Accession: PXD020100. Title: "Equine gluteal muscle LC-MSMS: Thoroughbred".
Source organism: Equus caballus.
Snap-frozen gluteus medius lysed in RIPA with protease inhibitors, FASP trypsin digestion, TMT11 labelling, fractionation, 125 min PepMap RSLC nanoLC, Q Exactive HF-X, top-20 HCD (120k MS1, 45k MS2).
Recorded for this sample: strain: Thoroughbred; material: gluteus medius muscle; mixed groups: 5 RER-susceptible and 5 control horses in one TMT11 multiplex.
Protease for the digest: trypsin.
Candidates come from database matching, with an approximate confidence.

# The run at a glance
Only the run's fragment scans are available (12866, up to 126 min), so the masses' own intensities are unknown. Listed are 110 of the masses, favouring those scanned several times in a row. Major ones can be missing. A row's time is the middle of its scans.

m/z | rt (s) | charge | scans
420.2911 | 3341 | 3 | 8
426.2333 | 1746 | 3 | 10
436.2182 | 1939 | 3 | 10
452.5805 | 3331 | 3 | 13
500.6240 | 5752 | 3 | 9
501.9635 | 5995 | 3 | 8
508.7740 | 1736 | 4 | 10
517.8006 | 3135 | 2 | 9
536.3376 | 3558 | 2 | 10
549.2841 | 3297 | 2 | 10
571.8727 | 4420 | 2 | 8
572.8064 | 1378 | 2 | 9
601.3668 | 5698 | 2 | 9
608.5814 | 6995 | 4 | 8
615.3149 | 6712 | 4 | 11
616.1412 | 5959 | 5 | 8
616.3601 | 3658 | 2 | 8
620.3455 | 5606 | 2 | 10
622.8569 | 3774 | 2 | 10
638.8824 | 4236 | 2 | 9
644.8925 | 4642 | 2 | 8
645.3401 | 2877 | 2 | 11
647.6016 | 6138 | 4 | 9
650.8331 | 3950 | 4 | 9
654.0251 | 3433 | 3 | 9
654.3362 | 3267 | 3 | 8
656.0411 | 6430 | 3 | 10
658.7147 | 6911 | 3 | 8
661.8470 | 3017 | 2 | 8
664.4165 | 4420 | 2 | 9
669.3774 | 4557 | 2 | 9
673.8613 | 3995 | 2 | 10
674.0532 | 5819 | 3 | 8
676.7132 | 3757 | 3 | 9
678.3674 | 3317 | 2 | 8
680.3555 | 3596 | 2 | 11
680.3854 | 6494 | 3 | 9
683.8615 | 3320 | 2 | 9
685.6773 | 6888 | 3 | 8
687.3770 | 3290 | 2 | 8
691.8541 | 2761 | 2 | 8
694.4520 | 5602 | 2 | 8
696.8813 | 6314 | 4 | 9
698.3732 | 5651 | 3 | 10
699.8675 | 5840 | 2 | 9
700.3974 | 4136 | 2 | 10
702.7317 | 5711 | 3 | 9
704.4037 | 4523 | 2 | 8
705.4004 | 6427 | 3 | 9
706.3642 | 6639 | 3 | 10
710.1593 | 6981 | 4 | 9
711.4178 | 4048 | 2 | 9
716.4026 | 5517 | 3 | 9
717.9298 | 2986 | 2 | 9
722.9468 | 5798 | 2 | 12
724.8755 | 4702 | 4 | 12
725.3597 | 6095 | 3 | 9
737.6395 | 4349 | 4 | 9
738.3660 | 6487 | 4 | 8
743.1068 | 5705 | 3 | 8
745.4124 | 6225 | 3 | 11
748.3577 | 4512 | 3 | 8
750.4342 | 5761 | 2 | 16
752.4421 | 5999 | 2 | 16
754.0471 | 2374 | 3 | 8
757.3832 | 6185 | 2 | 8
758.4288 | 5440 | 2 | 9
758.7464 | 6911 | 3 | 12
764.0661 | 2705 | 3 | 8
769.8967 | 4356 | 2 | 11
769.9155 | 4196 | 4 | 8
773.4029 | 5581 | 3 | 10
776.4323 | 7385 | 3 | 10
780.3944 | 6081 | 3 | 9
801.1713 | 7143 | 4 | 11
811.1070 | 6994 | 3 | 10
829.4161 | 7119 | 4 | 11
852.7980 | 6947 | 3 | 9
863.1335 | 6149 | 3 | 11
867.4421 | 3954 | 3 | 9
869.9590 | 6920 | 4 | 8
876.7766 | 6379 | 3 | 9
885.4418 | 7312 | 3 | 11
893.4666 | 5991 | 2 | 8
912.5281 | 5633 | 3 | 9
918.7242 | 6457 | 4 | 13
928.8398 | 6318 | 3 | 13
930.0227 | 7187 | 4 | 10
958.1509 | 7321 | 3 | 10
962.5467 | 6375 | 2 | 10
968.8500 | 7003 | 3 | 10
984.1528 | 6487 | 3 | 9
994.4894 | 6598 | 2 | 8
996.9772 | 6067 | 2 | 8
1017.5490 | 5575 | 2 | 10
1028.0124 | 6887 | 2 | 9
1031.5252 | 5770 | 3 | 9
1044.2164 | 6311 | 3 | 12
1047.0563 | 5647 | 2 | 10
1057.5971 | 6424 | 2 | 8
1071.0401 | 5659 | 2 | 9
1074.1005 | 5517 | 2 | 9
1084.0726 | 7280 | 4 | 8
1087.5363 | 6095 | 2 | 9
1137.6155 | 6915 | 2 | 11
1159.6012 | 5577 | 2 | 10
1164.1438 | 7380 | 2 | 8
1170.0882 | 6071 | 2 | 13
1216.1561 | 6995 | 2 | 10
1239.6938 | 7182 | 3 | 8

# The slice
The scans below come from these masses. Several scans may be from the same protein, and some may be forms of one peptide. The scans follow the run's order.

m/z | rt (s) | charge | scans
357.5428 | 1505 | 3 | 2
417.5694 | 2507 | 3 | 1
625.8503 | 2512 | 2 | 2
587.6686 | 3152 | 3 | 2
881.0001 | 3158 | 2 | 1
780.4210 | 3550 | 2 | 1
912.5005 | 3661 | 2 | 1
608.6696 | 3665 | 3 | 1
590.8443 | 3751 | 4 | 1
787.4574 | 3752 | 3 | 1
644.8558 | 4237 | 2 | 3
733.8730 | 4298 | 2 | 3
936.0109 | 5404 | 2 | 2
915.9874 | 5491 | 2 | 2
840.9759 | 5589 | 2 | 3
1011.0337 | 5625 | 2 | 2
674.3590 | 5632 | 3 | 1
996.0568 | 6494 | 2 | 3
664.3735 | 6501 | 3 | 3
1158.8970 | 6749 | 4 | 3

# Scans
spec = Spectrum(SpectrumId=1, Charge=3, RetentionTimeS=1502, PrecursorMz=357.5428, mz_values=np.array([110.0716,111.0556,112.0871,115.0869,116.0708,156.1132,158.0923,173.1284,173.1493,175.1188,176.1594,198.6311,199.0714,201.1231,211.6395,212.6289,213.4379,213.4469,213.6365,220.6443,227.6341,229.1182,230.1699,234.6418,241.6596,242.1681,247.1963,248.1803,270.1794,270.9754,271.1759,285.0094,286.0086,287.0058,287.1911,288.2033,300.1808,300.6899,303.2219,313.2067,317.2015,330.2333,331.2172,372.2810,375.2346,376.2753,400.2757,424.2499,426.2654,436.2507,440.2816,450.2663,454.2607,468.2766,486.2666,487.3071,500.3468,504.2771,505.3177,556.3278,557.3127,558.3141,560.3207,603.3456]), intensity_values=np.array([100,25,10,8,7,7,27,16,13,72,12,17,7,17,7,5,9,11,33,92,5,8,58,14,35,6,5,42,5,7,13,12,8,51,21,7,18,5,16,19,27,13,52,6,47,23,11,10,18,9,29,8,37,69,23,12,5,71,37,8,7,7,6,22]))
Peak labels:
imm(H): 110.0716
imm(R-NH3): 112.0871
y1-NH3: 158.0923
int SL-CO: 173.1284
y1: 175.1188
int SL: 201.1231
int VE: 229.1182
whole tag: 230.1699
b2²⁺: 234.6418
y2-NH3: 271.1759
y2: 288.2033
a1: 303.2219
b1: 331.2172
y3: 375.2346
a2: 440.2816
b2-H2O: 450.2663
b2: 468.2766
y4-H2O: 486.2666
y4: 504.2771
y5: 603.3456
Match: (+229.16)-THVESLR
Match confidence: very strong
Protein: Apolipoprotein A-I (APOA1, A0A9L0RR06)

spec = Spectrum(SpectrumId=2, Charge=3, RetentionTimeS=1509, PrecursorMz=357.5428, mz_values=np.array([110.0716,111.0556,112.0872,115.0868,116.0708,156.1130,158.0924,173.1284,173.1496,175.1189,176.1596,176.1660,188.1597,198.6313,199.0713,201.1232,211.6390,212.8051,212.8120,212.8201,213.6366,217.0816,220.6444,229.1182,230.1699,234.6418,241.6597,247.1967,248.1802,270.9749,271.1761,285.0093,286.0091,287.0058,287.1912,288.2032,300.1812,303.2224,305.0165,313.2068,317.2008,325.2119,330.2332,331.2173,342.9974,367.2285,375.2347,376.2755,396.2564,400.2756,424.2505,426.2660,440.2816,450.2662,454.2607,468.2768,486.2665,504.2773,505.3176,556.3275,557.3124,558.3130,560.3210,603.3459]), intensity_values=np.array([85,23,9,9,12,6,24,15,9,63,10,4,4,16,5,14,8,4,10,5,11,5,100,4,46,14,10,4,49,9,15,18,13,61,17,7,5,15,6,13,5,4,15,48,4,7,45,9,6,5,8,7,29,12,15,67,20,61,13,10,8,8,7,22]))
Same precursor as scan 1 and at about the same time. Recurring here: scan 1's b1, b2, b2²⁺, y1, y2, y3, y4 and y5.
Peak labels:
imm(H): 110.0716
imm(R-NH3): 112.0872
y1-NH3: 158.0924
int SL-CO: 173.1284
y1: 175.1189
int ES-H2O: 199.0713
int SL: 201.1232
int ES: 217.0816
int VE: 229.1182
whole tag: 230.1699
b2²⁺: 234.6418
y2-NH3: 271.1761
y2: 288.2032
a1: 303.2224
b1: 331.2173
y3: 375.2347
a2: 440.2816
b2-H2O: 450.2662
b2: 468.2768
y4-H2O: 486.2665
y4: 504.2773
y5: 603.3459
Match: (+229.16)-THVESLR
Match confidence: very strong
Protein: Apolipoprotein A-I (APOA1, A0A9L0RR06)

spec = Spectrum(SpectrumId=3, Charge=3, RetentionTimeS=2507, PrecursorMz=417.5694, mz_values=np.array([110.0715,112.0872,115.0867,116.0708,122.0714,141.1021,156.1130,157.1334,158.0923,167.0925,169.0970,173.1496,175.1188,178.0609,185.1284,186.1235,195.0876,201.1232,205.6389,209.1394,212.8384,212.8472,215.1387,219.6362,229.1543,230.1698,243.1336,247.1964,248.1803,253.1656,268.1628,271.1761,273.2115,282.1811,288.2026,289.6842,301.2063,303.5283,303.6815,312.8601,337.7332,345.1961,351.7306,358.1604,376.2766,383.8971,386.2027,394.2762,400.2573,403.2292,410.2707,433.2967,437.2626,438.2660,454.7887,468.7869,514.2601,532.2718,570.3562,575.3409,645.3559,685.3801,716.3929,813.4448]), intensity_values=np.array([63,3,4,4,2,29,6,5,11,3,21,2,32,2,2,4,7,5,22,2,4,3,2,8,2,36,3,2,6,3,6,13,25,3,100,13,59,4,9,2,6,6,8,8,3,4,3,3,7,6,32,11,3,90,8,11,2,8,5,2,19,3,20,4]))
Peak labels:
imm(H): 110.0715
imm(R-NH3): 112.0872
int PA-CO: 141.1021
int AL-CO: 157.1334
y1-NH3: 158.0923
int PA: 169.0970
y1: 175.1188
int AL: 185.1284
int LE-CO: 215.1387
b2²⁺: 219.6362
whole tag: 230.1698
int LE: 243.1336
b3²⁺: 268.1628
y2-NH3: 271.1761
a1: 273.2115
int PAL: 282.1811
y2: 288.2026
b1: 301.2063
b4²⁺: 303.6815
int LED: 358.1604
y3-NH3: 386.2027
y3: 403.2292
a2: 410.2707
b2: 438.2660
y4-H2O: 514.2601
y4: 532.2718
y5: 645.3559
y6: 716.3929
y7: 813.4448
Match: (+229.16)-AHPALEDLR
Match confidence: very strong
Protein: Apolipoprotein A-I (APOA1, A0A9L0RR06)

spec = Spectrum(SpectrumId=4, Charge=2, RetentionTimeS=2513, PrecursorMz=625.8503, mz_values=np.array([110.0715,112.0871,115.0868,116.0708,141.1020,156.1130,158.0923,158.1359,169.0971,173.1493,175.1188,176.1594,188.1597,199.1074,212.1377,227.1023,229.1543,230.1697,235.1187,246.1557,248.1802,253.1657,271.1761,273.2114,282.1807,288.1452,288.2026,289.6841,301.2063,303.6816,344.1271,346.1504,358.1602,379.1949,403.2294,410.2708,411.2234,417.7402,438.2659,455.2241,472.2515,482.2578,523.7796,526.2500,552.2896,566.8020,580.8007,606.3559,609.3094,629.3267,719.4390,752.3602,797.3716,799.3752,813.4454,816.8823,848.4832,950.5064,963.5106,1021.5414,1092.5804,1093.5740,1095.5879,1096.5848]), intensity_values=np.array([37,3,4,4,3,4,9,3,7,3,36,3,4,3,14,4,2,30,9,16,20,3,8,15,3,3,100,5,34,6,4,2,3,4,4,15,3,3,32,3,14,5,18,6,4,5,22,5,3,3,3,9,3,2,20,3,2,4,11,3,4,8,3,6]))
The same neutral mass as scan 3, at another charge and at about the same time. Shared peaks include that scan's b1, b2, b4²⁺, y1, y2, y3 and y7.
Peak labels:
imm(H): 110.0715
imm(R-NH3): 112.0871
int PA-CO: 141.1020
y1-NH3: 158.0923
int PA: 169.0971
y1: 175.1188
whole tag: 230.1697
int HP: 235.1187
y2-NH3: 271.1761
a1: 273.2114
int PAL: 282.1807
y2: 288.2026
b1: 301.2063
b4²⁺: 303.6816
int LED: 358.1602
y3: 403.2294
a2: 410.2708
int PALE: 411.2234
b2: 438.2659
b7²⁺: 482.2578
int PALED: 526.2500
b4: 606.3559
b5: 719.4390
y7: 813.4454
b6: 848.4832
y8: 950.5064
b7: 963.5106
Match: (+229.16)-AHPALEDLR
Match confidence: very strong
Protein: Apolipoprotein A-I (APOA1, A0A9L0RR06)

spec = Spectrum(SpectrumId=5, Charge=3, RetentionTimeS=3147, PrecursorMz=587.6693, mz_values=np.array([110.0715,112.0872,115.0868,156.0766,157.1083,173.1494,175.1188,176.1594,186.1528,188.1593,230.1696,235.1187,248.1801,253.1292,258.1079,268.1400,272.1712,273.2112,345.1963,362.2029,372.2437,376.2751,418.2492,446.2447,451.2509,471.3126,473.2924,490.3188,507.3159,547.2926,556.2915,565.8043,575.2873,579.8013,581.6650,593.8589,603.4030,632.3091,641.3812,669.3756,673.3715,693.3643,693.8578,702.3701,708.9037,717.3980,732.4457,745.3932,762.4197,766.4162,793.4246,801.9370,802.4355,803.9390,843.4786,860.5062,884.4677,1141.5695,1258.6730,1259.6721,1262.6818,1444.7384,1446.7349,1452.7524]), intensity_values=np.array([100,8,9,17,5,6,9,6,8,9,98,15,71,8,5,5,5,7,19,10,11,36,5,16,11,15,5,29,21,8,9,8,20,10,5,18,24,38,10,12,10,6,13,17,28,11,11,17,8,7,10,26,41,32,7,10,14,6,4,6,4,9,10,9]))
Peak labels:
imm(R-NH3): 112.0872
whole tag: 230.1696
b1: 345.1963
y1: 376.2751
a2: 418.2492
b2: 446.2447
b6²⁺: 451.2509
y2-NH3: 473.2924
y2: 490.3188
a3: 547.2926
b3: 575.2873
b8²⁺: 579.8013
prec-H2O³⁺: 581.6650
y8²⁺: 593.8589
y3: 603.4030
b4: 632.3091
b10²⁺: 693.3643
y10²⁺: 708.9037
a5: 717.3980
y4: 732.4457
b5: 745.3932
y5-NH3: 843.4786
y5: 860.5062
b6-NH3: 884.4677
b8-NH3: 1141.5695
Match: (+229.16)-DTEGLRQELNK(+229.16)
Match confidence: very strong
Protein: Apolipoprotein A-I (APOA1, A0A9L0RR06)

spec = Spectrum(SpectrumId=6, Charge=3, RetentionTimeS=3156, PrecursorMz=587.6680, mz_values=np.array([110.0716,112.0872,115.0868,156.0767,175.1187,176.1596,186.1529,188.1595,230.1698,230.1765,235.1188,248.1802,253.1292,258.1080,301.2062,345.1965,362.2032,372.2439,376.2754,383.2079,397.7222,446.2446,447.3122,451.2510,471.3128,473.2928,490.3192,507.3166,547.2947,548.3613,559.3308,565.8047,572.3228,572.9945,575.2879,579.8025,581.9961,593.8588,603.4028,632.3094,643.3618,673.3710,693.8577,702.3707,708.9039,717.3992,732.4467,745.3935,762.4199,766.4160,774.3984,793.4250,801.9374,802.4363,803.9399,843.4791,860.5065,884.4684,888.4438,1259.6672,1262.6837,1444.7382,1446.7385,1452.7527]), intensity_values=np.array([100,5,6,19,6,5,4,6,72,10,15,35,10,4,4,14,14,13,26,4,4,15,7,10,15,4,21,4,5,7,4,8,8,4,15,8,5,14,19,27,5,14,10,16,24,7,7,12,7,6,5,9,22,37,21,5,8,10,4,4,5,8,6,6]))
The same precursor as scan 5 and at about the same time. The peaks in common include that scan's b8²⁺, y1, y2, y3, y4, y5, y8²⁺ and y10²⁺.
Peak labels:
imm(R-NH3): 112.0872
whole tag: 230.1698
b1: 345.1965
y1: 376.2754
b2: 446.2446
b6²⁺: 451.2510
y2-NH3: 473.2928
y2: 490.3192
a3: 547.2947
b3: 575.2879
b8²⁺: 579.8025
prec-NH3³⁺: 581.9961
y8²⁺: 593.8588
y3: 603.4028
b4: 632.3094
y10²⁺: 708.9039
a5: 717.3992
y4: 732.4467
b5: 745.3935
y5-NH3: 843.4791
y5: 860.5065
b6-NH3: 884.4684
Match: (+229.16)-DTEGLRQELNK(+229.16)
Match confidence: very strong
Protein: Apolipoprotein A-I (APOA1, A0A9L0RR06)
Probable co-eluting peptide: (+229.16)-INDAMNMGHTAK(+229.16) [z=3] - y2 447.3122, y3 548.3613, b3 572.3228, b4 643.3618, b5 774.3984, b6 888.4438

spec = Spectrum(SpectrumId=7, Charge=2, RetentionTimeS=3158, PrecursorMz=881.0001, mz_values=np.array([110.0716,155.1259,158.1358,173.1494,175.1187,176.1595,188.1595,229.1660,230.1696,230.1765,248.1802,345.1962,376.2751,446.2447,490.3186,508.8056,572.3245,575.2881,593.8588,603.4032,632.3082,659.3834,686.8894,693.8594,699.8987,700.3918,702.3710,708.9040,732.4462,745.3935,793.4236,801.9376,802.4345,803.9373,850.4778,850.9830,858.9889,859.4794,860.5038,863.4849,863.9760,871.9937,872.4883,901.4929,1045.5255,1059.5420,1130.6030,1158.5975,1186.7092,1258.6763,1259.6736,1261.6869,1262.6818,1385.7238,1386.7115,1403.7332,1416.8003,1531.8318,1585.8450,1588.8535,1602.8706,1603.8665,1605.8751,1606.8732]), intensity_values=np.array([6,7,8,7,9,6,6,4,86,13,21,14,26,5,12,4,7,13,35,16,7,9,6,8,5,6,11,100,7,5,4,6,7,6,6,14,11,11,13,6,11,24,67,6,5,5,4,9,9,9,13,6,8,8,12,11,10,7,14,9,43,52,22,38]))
The same neutral mass as scan 5, at another charge and at about the same time. Recurring here: that scan's b5, y1, y2, y3, y4, y5, y8²⁺ and y10²⁺.
Peak labels:
whole tag: 230.1696
b1: 345.1962
y1: 376.2751
b2: 446.2447
y2: 490.3186
y6²⁺: 508.8056
b3: 575.2881
y8²⁺: 593.8588
y3: 603.4032
b4: 632.3082
y10-H2O²⁺: 699.8987
y10-NH3²⁺: 700.3918
y10²⁺: 708.9040
y4: 732.4462
b5: 745.3935
y5: 860.5038
prec-H2O²⁺: 871.9937
prec-NH3²⁺: 872.4883
b6: 901.4929
a8: 1130.6030
b8: 1158.5975
y8: 1186.7092
b10: 1385.7238
y10: 1416.8003
Match: (+229.16)-DTEGLRQELNK(+229.16)
Match confidence: very strong
Protein: Apolipoprotein A-I (APOA1, A0A9L0RR06)

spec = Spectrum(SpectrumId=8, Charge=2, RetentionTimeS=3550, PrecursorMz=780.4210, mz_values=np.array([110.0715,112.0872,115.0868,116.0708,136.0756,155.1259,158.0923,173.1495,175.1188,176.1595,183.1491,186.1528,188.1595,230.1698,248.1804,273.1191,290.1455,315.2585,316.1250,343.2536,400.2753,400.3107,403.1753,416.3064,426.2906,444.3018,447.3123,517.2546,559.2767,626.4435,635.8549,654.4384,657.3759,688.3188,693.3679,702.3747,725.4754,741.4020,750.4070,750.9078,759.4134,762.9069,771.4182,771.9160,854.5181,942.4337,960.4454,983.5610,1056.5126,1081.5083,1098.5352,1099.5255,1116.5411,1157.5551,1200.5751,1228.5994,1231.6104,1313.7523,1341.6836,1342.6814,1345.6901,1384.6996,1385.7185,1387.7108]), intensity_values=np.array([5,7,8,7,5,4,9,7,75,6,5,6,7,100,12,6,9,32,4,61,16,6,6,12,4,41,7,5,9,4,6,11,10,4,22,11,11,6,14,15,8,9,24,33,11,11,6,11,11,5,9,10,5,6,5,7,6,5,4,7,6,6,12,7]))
Peak labels:
imm(R-NH3): 112.0872
y1-NH3: 158.0923
y1: 175.1188
whole tag: 230.1698
y2-NH3: 273.1191
y2: 290.1455
a1: 315.2585
b1: 343.2536
int MRD: 403.1753
a2: 416.3064
b2-H2O: 426.2906
b2: 444.3018
y4-H2O: 559.2767
a4: 626.4435
b9²⁺: 635.8549
b4: 654.4384
y5-H2O: 688.3188
b10²⁺: 693.3679
b5: 725.4754
prec-H2O²⁺: 771.4182
prec-NH3²⁺: 771.9160
b6: 854.5181
b7: 983.5610
y9-H2O: 1098.5352
y9-NH3: 1099.5255
y9: 1116.5411
y10-NH3: 1200.5751
b10: 1385.7185
Match: (+229.16)-LTPLAEEMRDR
Match confidence: very strong
Protein: Apolipoprotein A-I (APOA1, A0A9L0RR06)

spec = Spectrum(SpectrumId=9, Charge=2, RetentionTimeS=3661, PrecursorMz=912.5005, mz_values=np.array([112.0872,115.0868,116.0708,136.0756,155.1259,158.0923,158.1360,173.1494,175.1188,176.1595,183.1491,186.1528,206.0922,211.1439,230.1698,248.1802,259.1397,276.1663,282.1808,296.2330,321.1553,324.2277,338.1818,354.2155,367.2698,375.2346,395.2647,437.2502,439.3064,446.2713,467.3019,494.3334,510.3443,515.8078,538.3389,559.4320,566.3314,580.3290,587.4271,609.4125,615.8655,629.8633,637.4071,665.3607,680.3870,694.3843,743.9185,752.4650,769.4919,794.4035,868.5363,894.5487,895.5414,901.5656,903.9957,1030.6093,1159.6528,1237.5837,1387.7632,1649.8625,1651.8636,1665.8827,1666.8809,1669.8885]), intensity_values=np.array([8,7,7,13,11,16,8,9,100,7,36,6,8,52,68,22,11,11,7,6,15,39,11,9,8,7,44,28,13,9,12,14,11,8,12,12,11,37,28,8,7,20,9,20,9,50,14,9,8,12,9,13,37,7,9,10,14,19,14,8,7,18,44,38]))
Peak labels:
imm(R-NH3): 112.0872
imm(Y): 136.0756
y1-NH3: 158.0923
y1: 175.1188
whole tag: 230.1698
y2-NH3: 321.1553
y2: 338.1818
y3: 437.2502
a1: 559.4320
b5²⁺: 580.3290
b1: 587.4271
b6²⁺: 629.8633
y5: 665.3607
b7²⁺: 694.3843
b8²⁺: 743.9185
y6: 794.4035
b3: 901.5656
prec-NH3²⁺: 903.9957
b4: 1030.6093
b5: 1159.6528
y9: 1237.5837
b7: 1387.7632
Match: (+229.16)-K(+229.16)WQEEVEVYR
Match confidence: very strong
Protein: Apolipoprotein A-I (APOA1, A0A9L0RR06)

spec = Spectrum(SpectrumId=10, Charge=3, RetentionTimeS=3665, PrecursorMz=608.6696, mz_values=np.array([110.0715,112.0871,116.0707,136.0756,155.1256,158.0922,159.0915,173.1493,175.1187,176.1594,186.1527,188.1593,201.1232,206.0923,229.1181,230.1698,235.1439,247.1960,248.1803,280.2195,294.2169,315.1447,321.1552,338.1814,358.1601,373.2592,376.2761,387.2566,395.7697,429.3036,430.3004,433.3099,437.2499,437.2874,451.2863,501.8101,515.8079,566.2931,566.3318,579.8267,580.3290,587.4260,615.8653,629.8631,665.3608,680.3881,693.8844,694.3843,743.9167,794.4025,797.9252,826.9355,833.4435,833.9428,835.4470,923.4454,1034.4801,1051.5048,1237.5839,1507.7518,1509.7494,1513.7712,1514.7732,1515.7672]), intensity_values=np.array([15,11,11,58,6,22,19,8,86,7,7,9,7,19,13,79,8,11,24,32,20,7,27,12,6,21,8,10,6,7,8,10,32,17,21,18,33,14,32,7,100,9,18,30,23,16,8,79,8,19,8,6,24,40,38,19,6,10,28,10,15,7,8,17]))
The same neutral mass as scan 9, in a different charge state and at about the same time. Shared peaks include that scan's b7²⁺, b8²⁺, y1, y2, y3, y5, y6 and y9.
Peak labels:
imm(R-NH3): 112.0871
imm(Y): 136.0756
y1-NH3: 158.0922
imm(W): 159.0915
y1: 175.1187
int EV-CO: 201.1232
int EV: 229.1181
whole tag: 230.1698
b1²⁺: 294.2169
int WQ: 315.1447
y2-NH3: 321.1552
y2: 338.1814
int EEV: 358.1601
b2²⁺: 387.2566
y3: 437.2499
b3²⁺: 451.2863
b4²⁺: 515.8079
y4: 566.2931
b5²⁺: 580.3290
b1: 587.4260
b6²⁺: 629.8631
y5: 665.3608
b7²⁺: 694.3843
b8²⁺: 743.9167
y6: 794.4025
y7: 923.4454
y8-NH3: 1034.4801
y8: 1051.5048
y9: 1237.5839
Match: (+229.16)-K(+229.16)WQEEVEVYR
Match confidence: very strong
Protein: Apolipoprotein A-I (APOA1, A0A9L0RR06)

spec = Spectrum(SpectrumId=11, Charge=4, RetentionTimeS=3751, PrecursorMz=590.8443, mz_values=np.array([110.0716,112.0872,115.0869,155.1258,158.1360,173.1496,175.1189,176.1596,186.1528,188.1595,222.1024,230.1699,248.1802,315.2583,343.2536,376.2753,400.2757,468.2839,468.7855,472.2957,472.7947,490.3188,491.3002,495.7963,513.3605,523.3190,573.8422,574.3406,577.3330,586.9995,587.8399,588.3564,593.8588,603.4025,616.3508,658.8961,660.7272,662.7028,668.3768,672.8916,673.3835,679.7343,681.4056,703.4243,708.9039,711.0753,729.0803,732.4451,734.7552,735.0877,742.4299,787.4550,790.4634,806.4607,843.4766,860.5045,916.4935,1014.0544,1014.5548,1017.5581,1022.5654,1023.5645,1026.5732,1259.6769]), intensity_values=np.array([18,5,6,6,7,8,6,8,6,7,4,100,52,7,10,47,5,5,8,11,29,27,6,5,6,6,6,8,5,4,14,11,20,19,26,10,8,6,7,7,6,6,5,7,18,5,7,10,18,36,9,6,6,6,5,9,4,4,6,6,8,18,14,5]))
Against scan 5, the neutral mass is about 599.36 Da heavier. The peaks in common include that scan's y1, y2, y3, y4, y5, y8²⁺ and y10²⁺.
Peak labels:
imm(R-NH3): 112.0872
whole tag: 230.1699
a1: 315.2583
b1: 343.2536
y1: 376.2753
b2: 472.2957
b4²⁺: 472.7947
y2: 490.3188
b5²⁺: 523.3190
int K(+229.16)DT: 574.3406
b6²⁺: 587.8399
y8²⁺: 593.8588
y3: 603.4025
b7²⁺: 616.3508
b8²⁺: 672.8916
y13³⁺: 673.3835
y10²⁺: 708.9039
y4: 732.4451
b9-NH3²⁺: 742.4299
b10-NH3²⁺: 806.4607
y5-NH3: 843.4766
y5: 860.5045
Match: (+229.16)-LEK(+229.16)DTEGLRQELNK(+229.16)
Match confidence: very strong
Protein: Apolipoprotein A-I (APOA1, A0A9L0RR06)

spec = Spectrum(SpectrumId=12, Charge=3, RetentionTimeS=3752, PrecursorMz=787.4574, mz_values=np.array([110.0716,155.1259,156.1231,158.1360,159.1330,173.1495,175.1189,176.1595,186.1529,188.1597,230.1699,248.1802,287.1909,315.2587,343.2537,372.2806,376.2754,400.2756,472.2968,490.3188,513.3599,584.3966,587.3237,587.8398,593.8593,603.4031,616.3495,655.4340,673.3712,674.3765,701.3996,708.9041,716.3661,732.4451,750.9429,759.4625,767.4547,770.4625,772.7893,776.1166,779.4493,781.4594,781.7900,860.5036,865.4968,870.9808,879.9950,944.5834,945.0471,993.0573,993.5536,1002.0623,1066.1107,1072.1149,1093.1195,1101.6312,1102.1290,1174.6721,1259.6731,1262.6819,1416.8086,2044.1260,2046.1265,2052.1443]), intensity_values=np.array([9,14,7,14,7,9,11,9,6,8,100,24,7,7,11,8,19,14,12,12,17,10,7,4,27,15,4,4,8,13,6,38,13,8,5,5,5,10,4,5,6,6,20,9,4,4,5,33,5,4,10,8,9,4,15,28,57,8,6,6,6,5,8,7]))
Same neutral mass as scan 11, in a different charge state and at about the same time. Shared peaks include scan 11's b7²⁺, y1, y2, y3, y4, y5, y8²⁺ and y10²⁺.
Peak labels:
whole tag: 230.1699
a1: 315.2587
b1: 343.2537
y1: 376.2754
b2: 472.2968
y2: 490.3188
b6²⁺: 587.8398
y8²⁺: 593.8593
y3: 603.4031
b7²⁺: 616.3495
y10²⁺: 708.9041
y4: 732.4451
b9²⁺: 750.9429
prec-H2O³⁺: 781.4594
prec-NH3³⁺: 781.7900
y5: 860.5036
b11-NH3²⁺: 870.9808
b4: 944.5834
y12²⁺: 945.0471
b13²⁺: 993.0573
b13²⁺ M+1: 993.5536
b6: 1174.6721
y10: 1416.8086
Match: (+229.16)-LEK(+229.16)DTEGLRQELNK(+229.16)
Match confidence: very strong
Protein: Apolipoprotein A-I (APOA1, A0A9L0RR06)

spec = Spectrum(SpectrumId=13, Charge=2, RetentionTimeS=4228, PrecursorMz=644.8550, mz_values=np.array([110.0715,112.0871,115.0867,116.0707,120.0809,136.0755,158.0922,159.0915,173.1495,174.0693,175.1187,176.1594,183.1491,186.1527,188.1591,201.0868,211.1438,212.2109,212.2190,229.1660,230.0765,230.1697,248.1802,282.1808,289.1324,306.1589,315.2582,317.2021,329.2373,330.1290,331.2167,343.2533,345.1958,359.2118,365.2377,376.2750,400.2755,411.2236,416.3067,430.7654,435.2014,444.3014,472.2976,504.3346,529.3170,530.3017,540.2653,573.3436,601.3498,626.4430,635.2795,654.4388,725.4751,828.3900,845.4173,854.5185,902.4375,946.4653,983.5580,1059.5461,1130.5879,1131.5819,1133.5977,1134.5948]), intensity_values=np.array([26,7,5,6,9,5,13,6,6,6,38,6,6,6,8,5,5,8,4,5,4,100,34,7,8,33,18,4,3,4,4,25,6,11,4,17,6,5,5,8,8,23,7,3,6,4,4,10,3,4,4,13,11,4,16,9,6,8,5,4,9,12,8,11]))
Against scan 8, the neutral mass is about 271.13 Da lighter. Recurring here: scan 8's b1, b2, b4, b5, b6, b7 and y1. Moved by the same mass: scan 8's y9 to 845.4173 (y7 here).
Peak labels:
imm(R-NH3): 112.0871
y1-NH3: 158.0922
y1: 175.1187
whole tag: 230.1697
int PLA: 282.1808
y2-NH3: 289.1324
y2: 306.1589
a1: 315.2582
int AEE: 330.1290
b1: 343.2533
int PLAE: 411.2236
a2: 416.3067
y3: 435.2014
b2: 444.3014
int PLAEE: 540.2653
a4: 626.4430
y5: 635.2795
b4: 654.4388
b5: 725.4751
y7-NH3: 828.3900
y7: 845.4173
b6: 854.5185
y8: 946.4653
b7: 983.5580
Match: (+229.16)-LTPLAEEMR
Match confidence: very strong
Protein: Apolipoprotein A-I (APOA1, A0A9L0RR06)

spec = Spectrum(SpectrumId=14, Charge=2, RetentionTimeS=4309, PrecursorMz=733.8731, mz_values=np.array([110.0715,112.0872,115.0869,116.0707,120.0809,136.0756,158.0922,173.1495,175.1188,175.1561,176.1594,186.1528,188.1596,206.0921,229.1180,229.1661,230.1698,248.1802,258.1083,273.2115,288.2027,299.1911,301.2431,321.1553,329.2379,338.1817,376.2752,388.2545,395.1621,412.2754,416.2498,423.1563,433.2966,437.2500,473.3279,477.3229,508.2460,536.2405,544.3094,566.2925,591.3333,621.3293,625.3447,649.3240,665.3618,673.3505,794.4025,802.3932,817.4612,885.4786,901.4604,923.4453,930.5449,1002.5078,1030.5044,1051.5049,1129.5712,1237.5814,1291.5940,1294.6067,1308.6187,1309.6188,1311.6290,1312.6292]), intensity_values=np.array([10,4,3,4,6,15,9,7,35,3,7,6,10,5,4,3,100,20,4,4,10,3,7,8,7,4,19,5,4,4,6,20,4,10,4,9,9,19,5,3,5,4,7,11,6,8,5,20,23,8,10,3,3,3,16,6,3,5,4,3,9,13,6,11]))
Compared with scan 9, the neutral mass is about 357.25 Da lighter. The peaks in common include that scan's y1, y2, y3, y5 and y6. Moved by the same mass: scan 9's b3 to 544.3094 (b2 here), b4 to 673.3505 (b3 here), b5 to 802.3932 (b4 here), b7 to 1030.5044 (b6 here).
Peak labels:
imm(R-NH3): 112.0872
imm(Y): 136.0756
y1-NH3: 158.0922
y1: 175.1188
whole tag: 230.1698
y2-NH3: 321.1553
y2: 338.1817
a1: 388.2545
b1: 416.2498
y3: 437.2500
b2: 544.3094
y4: 566.2925
y5: 665.3618
b3: 673.3505
y6: 794.4025
b4: 802.3932
b5: 901.4604
y7: 923.4453
a6: 1002.5078
b6: 1030.5044
y8: 1051.5049
b7: 1129.5712
Match: (+229.16)-WQEEVEVYR
Match confidence: very strong
Protein: Apolipoprotein A-I (APOA1, A0A9L0RR06)

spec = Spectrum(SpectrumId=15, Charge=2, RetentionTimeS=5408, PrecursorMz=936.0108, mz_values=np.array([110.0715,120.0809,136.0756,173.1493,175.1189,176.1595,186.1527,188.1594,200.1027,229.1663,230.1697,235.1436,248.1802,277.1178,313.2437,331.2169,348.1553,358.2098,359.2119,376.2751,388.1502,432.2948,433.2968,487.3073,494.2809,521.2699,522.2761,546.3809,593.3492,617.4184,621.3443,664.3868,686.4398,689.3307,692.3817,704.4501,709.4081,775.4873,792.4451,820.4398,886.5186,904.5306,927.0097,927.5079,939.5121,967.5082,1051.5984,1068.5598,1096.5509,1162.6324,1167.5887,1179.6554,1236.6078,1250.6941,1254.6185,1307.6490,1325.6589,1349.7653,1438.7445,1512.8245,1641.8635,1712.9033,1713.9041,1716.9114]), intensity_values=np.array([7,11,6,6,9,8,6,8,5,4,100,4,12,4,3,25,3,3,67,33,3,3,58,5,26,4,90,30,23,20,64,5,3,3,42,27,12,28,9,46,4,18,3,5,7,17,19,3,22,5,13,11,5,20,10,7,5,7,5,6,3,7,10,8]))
Peak labels:
imm(F): 120.0809
imm(Y): 136.0756
int AQ: 200.1027
whole tag: 230.1697
int FE: 277.1178
a1: 331.2169
int FEA: 348.1553
b1: 359.2119
y1: 376.2751
y2: 433.2968
a2: 494.2809
b2: 522.2761
y3: 546.3809
a3: 593.3492
y4: 617.4184
b3: 621.3443
a4: 664.3868
y5-H2O: 686.4398
b4: 692.3817
y5: 704.4501
y6: 775.4873
a5: 792.4451
b5: 820.4398
y7-H2O: 886.5186
y7: 904.5306
prec-H2O²⁺: 927.0097
prec-NH3²⁺: 927.5079
a6: 939.5121
b6: 967.5082
y8: 1051.5984
a7: 1068.5598
b7: 1096.5509
y9-NH3: 1162.6324
b8: 1167.5887
y9: 1179.6554
b9-H2O: 1236.6078
y10: 1250.6941
b9: 1254.6185
b10-H2O: 1307.6490
b10: 1325.6589
y11: 1349.7653
b11: 1438.7445
y12: 1512.8245
Match: (+229.16)-EYVAQFEASALGK(+229.16)
Match confidence: very strong
Protein: Apolipoprotein A-I (APOA1, A0A9L0RR06)

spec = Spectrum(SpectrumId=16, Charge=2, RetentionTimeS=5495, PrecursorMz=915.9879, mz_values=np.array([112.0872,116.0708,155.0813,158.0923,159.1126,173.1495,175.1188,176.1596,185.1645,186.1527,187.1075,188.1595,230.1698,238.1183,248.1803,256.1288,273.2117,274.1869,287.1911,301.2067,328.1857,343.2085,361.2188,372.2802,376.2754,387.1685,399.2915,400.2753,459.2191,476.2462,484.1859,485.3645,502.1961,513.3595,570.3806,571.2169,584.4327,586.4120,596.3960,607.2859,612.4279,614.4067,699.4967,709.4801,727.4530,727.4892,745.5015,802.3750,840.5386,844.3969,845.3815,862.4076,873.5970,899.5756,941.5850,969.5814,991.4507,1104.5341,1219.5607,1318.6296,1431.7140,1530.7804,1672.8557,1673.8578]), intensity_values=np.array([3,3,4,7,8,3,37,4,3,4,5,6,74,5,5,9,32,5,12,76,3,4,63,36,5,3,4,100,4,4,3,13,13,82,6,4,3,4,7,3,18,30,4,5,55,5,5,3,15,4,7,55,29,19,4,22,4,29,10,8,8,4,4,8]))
Peak labels:
imm(R-NH3): 112.0872
int PG: 155.0813
y1-NH3: 158.0923
int SV-CO: 159.1126
y1: 175.1188
int SV: 187.1075
whole tag: 230.1698
int PGT-H2O: 238.1183
int PGT: 256.1288
a1: 273.2117
y2: 274.1869
b1: 301.2067
int LVD: 328.1857
y3-H2O: 343.2085
y3: 361.2188
a2: 372.2802
int PGTM: 387.1685
b2: 400.2753
y4-NH3: 459.2191
y4: 476.2462
a3: 485.3645
int PGTMD: 502.1961
b3: 513.3595
a4: 584.4327
y5: 607.2859
b4: 612.4279
b5: 727.4530
b6: 840.5386
y8-H2O: 844.3969
y8-NH3: 845.3815
y8: 862.4076
a7: 941.5850
b7: 969.5814
y9: 991.4507
y10: 1104.5341
y11: 1219.5607
y12: 1318.6296
y13: 1431.7140
y14: 1530.7804
Match: (+229.16)-AVLVDLEPGTMDSVR
Match confidence: very strong
Protein: Tubulin beta chain (TUBB4A, A0A3Q2H3R5)

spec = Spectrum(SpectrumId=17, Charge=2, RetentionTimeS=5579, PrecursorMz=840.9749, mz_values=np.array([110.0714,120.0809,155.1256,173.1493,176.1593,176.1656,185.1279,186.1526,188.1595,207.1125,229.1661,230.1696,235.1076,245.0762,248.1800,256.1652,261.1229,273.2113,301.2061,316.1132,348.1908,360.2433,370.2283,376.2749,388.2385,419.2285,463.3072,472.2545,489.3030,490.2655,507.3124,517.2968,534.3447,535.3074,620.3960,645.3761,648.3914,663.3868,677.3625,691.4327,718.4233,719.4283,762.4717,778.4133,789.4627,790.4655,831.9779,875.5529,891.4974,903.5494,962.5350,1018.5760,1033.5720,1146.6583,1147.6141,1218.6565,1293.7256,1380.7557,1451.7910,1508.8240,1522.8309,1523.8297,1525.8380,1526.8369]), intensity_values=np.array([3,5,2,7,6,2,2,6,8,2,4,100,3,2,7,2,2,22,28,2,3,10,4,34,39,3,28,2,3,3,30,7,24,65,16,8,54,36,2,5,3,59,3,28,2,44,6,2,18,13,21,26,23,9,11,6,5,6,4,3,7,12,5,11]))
Peak labels:
imm(F): 120.0809
int LA: 185.1279
int SF-CO: 207.1125
whole tag: 230.1696
int SF: 235.1076
int DE: 245.0762
int LAA: 256.1652
a1: 273.2113
b1: 301.2061
int DEA: 316.1132
int SFL: 348.1908
a2: 360.2433
b2-H2O: 370.2283
y1: 376.2749
b2: 388.2385
int SFLA: 419.2285
y2: 463.3072
a3: 507.3124
y3: 534.3447
b3: 535.3074
a4: 620.3960
y4-H2O: 645.3761
b4: 648.3914
y4: 663.3868
a5: 691.4327
b5: 719.4283
a6: 762.4717
y5: 778.4133
b6: 790.4655
prec-H2O²⁺: 831.9779
a7: 875.5529
y6: 891.4974
b7: 903.5494
y7: 962.5350
b8: 1018.5760
y8: 1033.5720
y9: 1146.6583
b9: 1147.6141
b10: 1218.6565
y10: 1293.7256
y11: 1380.7557
Match: (+229.16)-ASFLAAIDEASK(+229.16)
Match confidence: very strong
Protein: Apolipoprotein A-I (APOA1, A0A9L0RR06)

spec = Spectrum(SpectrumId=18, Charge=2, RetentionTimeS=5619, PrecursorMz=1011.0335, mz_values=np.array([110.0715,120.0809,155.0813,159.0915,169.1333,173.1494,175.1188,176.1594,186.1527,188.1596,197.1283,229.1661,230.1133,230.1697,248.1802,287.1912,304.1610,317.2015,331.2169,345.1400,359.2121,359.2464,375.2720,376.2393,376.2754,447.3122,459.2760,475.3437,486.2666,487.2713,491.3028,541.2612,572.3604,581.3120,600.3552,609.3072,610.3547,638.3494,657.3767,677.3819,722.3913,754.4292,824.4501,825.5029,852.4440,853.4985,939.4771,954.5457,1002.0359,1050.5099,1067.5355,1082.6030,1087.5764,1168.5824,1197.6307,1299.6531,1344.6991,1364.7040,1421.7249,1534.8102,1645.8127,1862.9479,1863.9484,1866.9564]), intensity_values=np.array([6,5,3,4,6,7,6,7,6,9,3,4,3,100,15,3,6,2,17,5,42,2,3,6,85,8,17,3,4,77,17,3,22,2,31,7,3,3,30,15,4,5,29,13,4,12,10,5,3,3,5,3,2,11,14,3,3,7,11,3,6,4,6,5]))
Peak labels:
imm(F): 120.0809
int GP: 155.0813
imm(W): 159.0915
int PV-CO: 169.1333
int PV: 197.1283
int TQ: 230.1133
whole tag: 230.1697
a1: 331.2169
int TQD: 345.1400
b1: 359.2121
y1-NH3: 359.2464
y1: 376.2754
a2: 459.2760
b2: 487.2713
y2: 491.3028
int PVTQD: 541.2612
a3: 572.3604
b3: 600.3552
b4: 657.3767
y3: 677.3819
b5: 754.4292
y4: 824.4501
a6: 825.5029
b6: 853.4985
y5: 939.4771
b7: 954.5457
prec-H2O²⁺: 1002.0359
y6-NH3: 1050.5099
y6: 1067.5355
b8: 1082.6030
y7: 1168.5824
b9: 1197.6307
b10: 1344.6991
y9: 1364.7040
y10: 1421.7249
y11: 1534.8102
b12: 1645.8127
Match: (+229.16)-EQLGPVTQDFWDK(+229.16)
Match confidence: very strong
Protein: Apolipoprotein A-I (APOA1, A0A9L0RR06)

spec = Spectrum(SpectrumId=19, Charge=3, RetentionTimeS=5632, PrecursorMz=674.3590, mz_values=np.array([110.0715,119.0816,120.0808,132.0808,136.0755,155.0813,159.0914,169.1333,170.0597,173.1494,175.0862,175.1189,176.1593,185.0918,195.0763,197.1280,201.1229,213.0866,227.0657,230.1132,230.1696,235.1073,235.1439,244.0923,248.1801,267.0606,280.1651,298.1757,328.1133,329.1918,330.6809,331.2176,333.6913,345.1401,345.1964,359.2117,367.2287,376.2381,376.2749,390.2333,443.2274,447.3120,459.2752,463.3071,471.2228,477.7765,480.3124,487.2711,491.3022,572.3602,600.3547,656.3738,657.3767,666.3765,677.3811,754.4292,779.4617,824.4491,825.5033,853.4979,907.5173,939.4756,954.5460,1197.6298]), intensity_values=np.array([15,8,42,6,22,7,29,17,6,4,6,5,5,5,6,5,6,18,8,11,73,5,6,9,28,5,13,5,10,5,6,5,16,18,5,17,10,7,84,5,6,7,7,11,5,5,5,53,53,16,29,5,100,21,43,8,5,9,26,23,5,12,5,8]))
Same neutral mass as scan 18, at another charge and at about the same time. Recurring here: that scan's b6, b7, b9, y1, y2, y3, y4 and y5.
Peak labels:
imm(F): 120.0808
int GP: 155.0813
imm(W): 159.0914
int PV-CO: 169.1333
int PV: 197.1280
int VT: 201.1229
int TQ: 230.1132
whole tag: 230.1696
int QD: 244.0923
int PVT-H2O: 280.1651
int PVT: 298.1757
y3-NH3²⁺: 330.6809
a1: 331.2176
int TQD: 345.1401
b1: 359.2117
y1: 376.2749
a2: 459.2752
b2: 487.2711
y2: 491.3022
a3: 572.3602
b3: 600.3547
b4: 657.3767
y3: 677.3811
b5: 754.4292
y4: 824.4491
a6: 825.5033
b6: 853.4979
y5: 939.4756
b7: 954.5460
b9: 1197.6298
Match: (+229.16)-EQLGPVTQDFWDK(+229.16)
Match confidence: very strong
Protein: Apolipoprotein A-I (APOA1, A0A9L0RR06)

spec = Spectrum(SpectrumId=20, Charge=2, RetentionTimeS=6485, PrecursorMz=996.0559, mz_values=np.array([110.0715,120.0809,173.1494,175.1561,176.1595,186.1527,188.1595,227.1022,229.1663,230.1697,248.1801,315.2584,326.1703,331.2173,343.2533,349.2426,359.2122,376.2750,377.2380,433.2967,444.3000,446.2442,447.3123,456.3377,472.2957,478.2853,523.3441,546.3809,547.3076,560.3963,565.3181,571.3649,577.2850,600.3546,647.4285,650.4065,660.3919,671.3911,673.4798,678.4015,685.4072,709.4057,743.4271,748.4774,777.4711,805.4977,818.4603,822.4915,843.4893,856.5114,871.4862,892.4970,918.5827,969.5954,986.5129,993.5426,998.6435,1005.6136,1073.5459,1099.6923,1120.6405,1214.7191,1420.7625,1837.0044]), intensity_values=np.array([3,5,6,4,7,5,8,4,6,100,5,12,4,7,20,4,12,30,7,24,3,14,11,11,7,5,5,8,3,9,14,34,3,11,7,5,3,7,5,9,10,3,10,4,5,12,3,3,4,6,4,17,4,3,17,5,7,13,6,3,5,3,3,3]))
Peak labels:
whole tag: 230.1697
a1: 315.2584
b1: 343.2533
y1: 376.2750
y2: 433.2967
b2: 456.3377
y3: 546.3809
b3: 571.3649
y4: 647.4285
b4: 685.4072
y5: 748.4774
y6: 805.4977
a5: 843.4893
b5: 871.4862
y7: 918.5827
b6: 986.5129
y8: 1005.6136
b7: 1073.5459
y9: 1120.6405
y11: 1420.7625
Match: (+229.16)-LLDNWDSLGTTLGK(+229.16)
Match confidence: very strong
Protein: Apolipoprotein A-I (APOA1, A0A9L0RR06)
Probable co-eluting peptide: (+229.16)-FTSIVDTPEVILAK(+229.16) [z=2] - y2 447.3123, b2 478.2853, y3 560.3963, b3 565.3181, y4 673.4798, b4 678.4015, b5 777.4711, b6 892.4970, b7 993.5426, y7 998.6435, y8 1099.6923, y9 1214.7191

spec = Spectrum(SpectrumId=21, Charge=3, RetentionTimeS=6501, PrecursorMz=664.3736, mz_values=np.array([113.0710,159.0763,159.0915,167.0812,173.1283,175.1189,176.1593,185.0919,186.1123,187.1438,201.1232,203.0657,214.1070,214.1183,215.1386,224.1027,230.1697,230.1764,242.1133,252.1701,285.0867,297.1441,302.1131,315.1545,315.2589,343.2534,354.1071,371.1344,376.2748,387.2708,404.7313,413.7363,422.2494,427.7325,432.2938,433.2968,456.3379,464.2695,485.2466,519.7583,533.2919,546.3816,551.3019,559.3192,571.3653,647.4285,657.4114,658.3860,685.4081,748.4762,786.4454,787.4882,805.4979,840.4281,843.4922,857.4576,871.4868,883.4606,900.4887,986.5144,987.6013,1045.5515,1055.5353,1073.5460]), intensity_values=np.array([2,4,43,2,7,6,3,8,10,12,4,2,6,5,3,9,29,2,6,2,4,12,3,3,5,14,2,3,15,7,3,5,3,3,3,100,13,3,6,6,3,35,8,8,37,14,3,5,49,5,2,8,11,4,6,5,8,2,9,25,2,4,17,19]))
The same neutral mass as scan 20, in a different charge state and at about the same time. Recurring here: scan 20's b6, b7, y1, y2, y3, y4, y5 and y6.
Peak labels:
int GT: 159.0763
imm(W): 159.0915
int SL-CO: 173.1283
int TL-CO: 187.1438
int SL: 201.1232
int DS: 203.0657
int TL: 215.1386
whole tag: 230.1697
int WD: 302.1131
a1: 315.2589
b1: 343.2534
y1: 376.2748
y2: 433.2968
b2: 456.3379
y3: 546.3816
b3: 571.3653
y4: 647.4285
a4: 657.4114
b4: 685.4081
y5: 748.4762
y6-H2O: 787.4882
y6: 805.4979
a5: 843.4922
b5: 871.4868
b6: 986.5144
y8-H2O: 987.6013
a7: 1045.5515
b7-H2O: 1055.5353
b7: 1073.5460
Match: (+229.16)-LLDNWDSLGTTLGK(+229.16)
Match confidence: very strong
Protein: Apolipoprotein A-I (APOA1, A0A9L0RR06)

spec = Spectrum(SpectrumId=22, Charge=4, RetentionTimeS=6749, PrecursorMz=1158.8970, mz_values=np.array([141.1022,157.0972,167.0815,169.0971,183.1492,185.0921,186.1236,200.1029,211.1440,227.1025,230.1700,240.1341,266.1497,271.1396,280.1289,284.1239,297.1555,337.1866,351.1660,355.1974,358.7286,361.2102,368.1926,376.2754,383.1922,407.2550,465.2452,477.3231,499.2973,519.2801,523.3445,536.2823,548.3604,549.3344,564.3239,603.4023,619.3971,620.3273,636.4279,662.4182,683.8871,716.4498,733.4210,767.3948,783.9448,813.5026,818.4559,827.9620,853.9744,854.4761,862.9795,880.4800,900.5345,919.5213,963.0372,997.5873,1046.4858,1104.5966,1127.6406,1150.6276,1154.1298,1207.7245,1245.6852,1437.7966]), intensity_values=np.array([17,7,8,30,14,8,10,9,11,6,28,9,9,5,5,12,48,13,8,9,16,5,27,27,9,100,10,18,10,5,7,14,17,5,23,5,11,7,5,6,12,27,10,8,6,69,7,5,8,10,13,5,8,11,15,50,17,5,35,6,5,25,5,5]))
Peak labels:
int PA-CO: 141.1022
int GV: 157.0972
int SP-H2O: 167.0815
int PA: 169.0971
int LP-CO: 183.1492
int SP: 185.0921
int QA: 200.1029
int LP: 211.1440
int PE: 227.1025
whole tag: 230.1700
int PAA: 240.1341
int PAP: 266.1497
int QAA: 271.1396
int DPA: 284.1239
int PAQ: 297.1555
int APAP: 337.1866
y5²⁺: 358.7286
int QAAP: 368.1926
y1: 376.2754
int VDPA: 383.1922
y6²⁺: 407.2550
int PAPAQ: 465.2452
y2: 477.3231
y8²⁺: 499.2973
int PAPAQA: 536.2823
y3: 548.3604
b2: 549.3344
b8²⁺: 564.3239
y4: 619.3971
b3: 662.4182
b11²⁺: 683.8871
y5: 716.4498
b12²⁺: 733.4210
b13²⁺: 783.9448
y6: 813.5026
b14-H2O²⁺: 818.4559
b15-H2O²⁺: 853.9744
b15-H2O²⁺ M+1: 854.4761
b15²⁺: 862.9795
y7: 900.5345
b16²⁺: 919.5213
b17²⁺: 963.0372
y8: 997.5873
b20²⁺: 1104.5966
b8: 1127.6406
b21²⁺: 1154.1298
y10: 1207.7245
b23-NH3²⁺: 1245.6852
Match: (+229.16)-YRLPPGVDPAAVTSALSPEGVLSIQAAPAPAQAPLPSPPAATK(+229.16)
Match confidence: strong

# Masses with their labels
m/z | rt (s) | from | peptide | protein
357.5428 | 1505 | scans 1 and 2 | (+229.16)-THVESLR | APOA1
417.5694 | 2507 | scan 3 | (+229.16)-AHPALEDLR | APOA1
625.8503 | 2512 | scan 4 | (+229.16)-AHPALEDLR | APOA1
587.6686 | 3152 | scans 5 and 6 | (+229.16)-DTEGLRQELNK(+229.16) | APOA1
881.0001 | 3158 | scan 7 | (+229.16)-DTEGLRQELNK(+229.16) | APOA1
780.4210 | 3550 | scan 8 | (+229.16)-LTPLAEEMRDR | APOA1
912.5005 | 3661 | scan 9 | (+229.16)-K(+229.16)WQEEVEVYR | APOA1
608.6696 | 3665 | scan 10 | (+229.16)-K(+229.16)WQEEVEVYR | APOA1
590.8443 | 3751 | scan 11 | (+229.16)-LEK(+229.16)DTEGLRQELNK(+229.16) | APOA1
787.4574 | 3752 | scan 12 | (+229.16)-LEK(+229.16)DTEGLRQELNK(+229.16) | APOA1
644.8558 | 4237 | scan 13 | (+229.16)-LTPLAEEMR | APOA1
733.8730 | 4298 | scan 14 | (+229.16)-WQEEVEVYR | APOA1
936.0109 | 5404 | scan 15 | (+229.16)-EYVAQFEASALGK(+229.16) | APOA1
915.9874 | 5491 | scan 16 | (+229.16)-AVLVDLEPGTMDSVR | TUBB4A
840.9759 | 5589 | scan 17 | (+229.16)-ASFLAAIDEASK(+229.16) | APOA1
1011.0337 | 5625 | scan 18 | (+229.16)-EQLGPVTQDFWDK(+229.16) | APOA1
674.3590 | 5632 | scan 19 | (+229.16)-EQLGPVTQDFWDK(+229.16) | APOA1
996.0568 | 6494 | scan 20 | (+229.16)-LLDNWDSLGTTLGK(+229.16) | APOA1
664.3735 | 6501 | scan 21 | (+229.16)-LLDNWDSLGTTLGK(+229.16) | APOA1
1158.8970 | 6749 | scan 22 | (+229.16)-YRLPPGVDPAAVTSALSPEGVLSIQAAPAPAQAPLPSPPAATK(+229.16) | -

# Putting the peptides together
- Scans 1, 2, 3, 4, 5, 6, 7, 8, 9, 10, 11, 12, 13, 14, 15, 17, 18, 19, 20 and 21: 12 peptides of Apolipoprotein A-I (APOA1, A0A9L0RR06). These scans cover residues 51-63, 69-82, 85-111, 130-139, 149-159, 162-168, 215-223 and 235-246 of its 251 residues.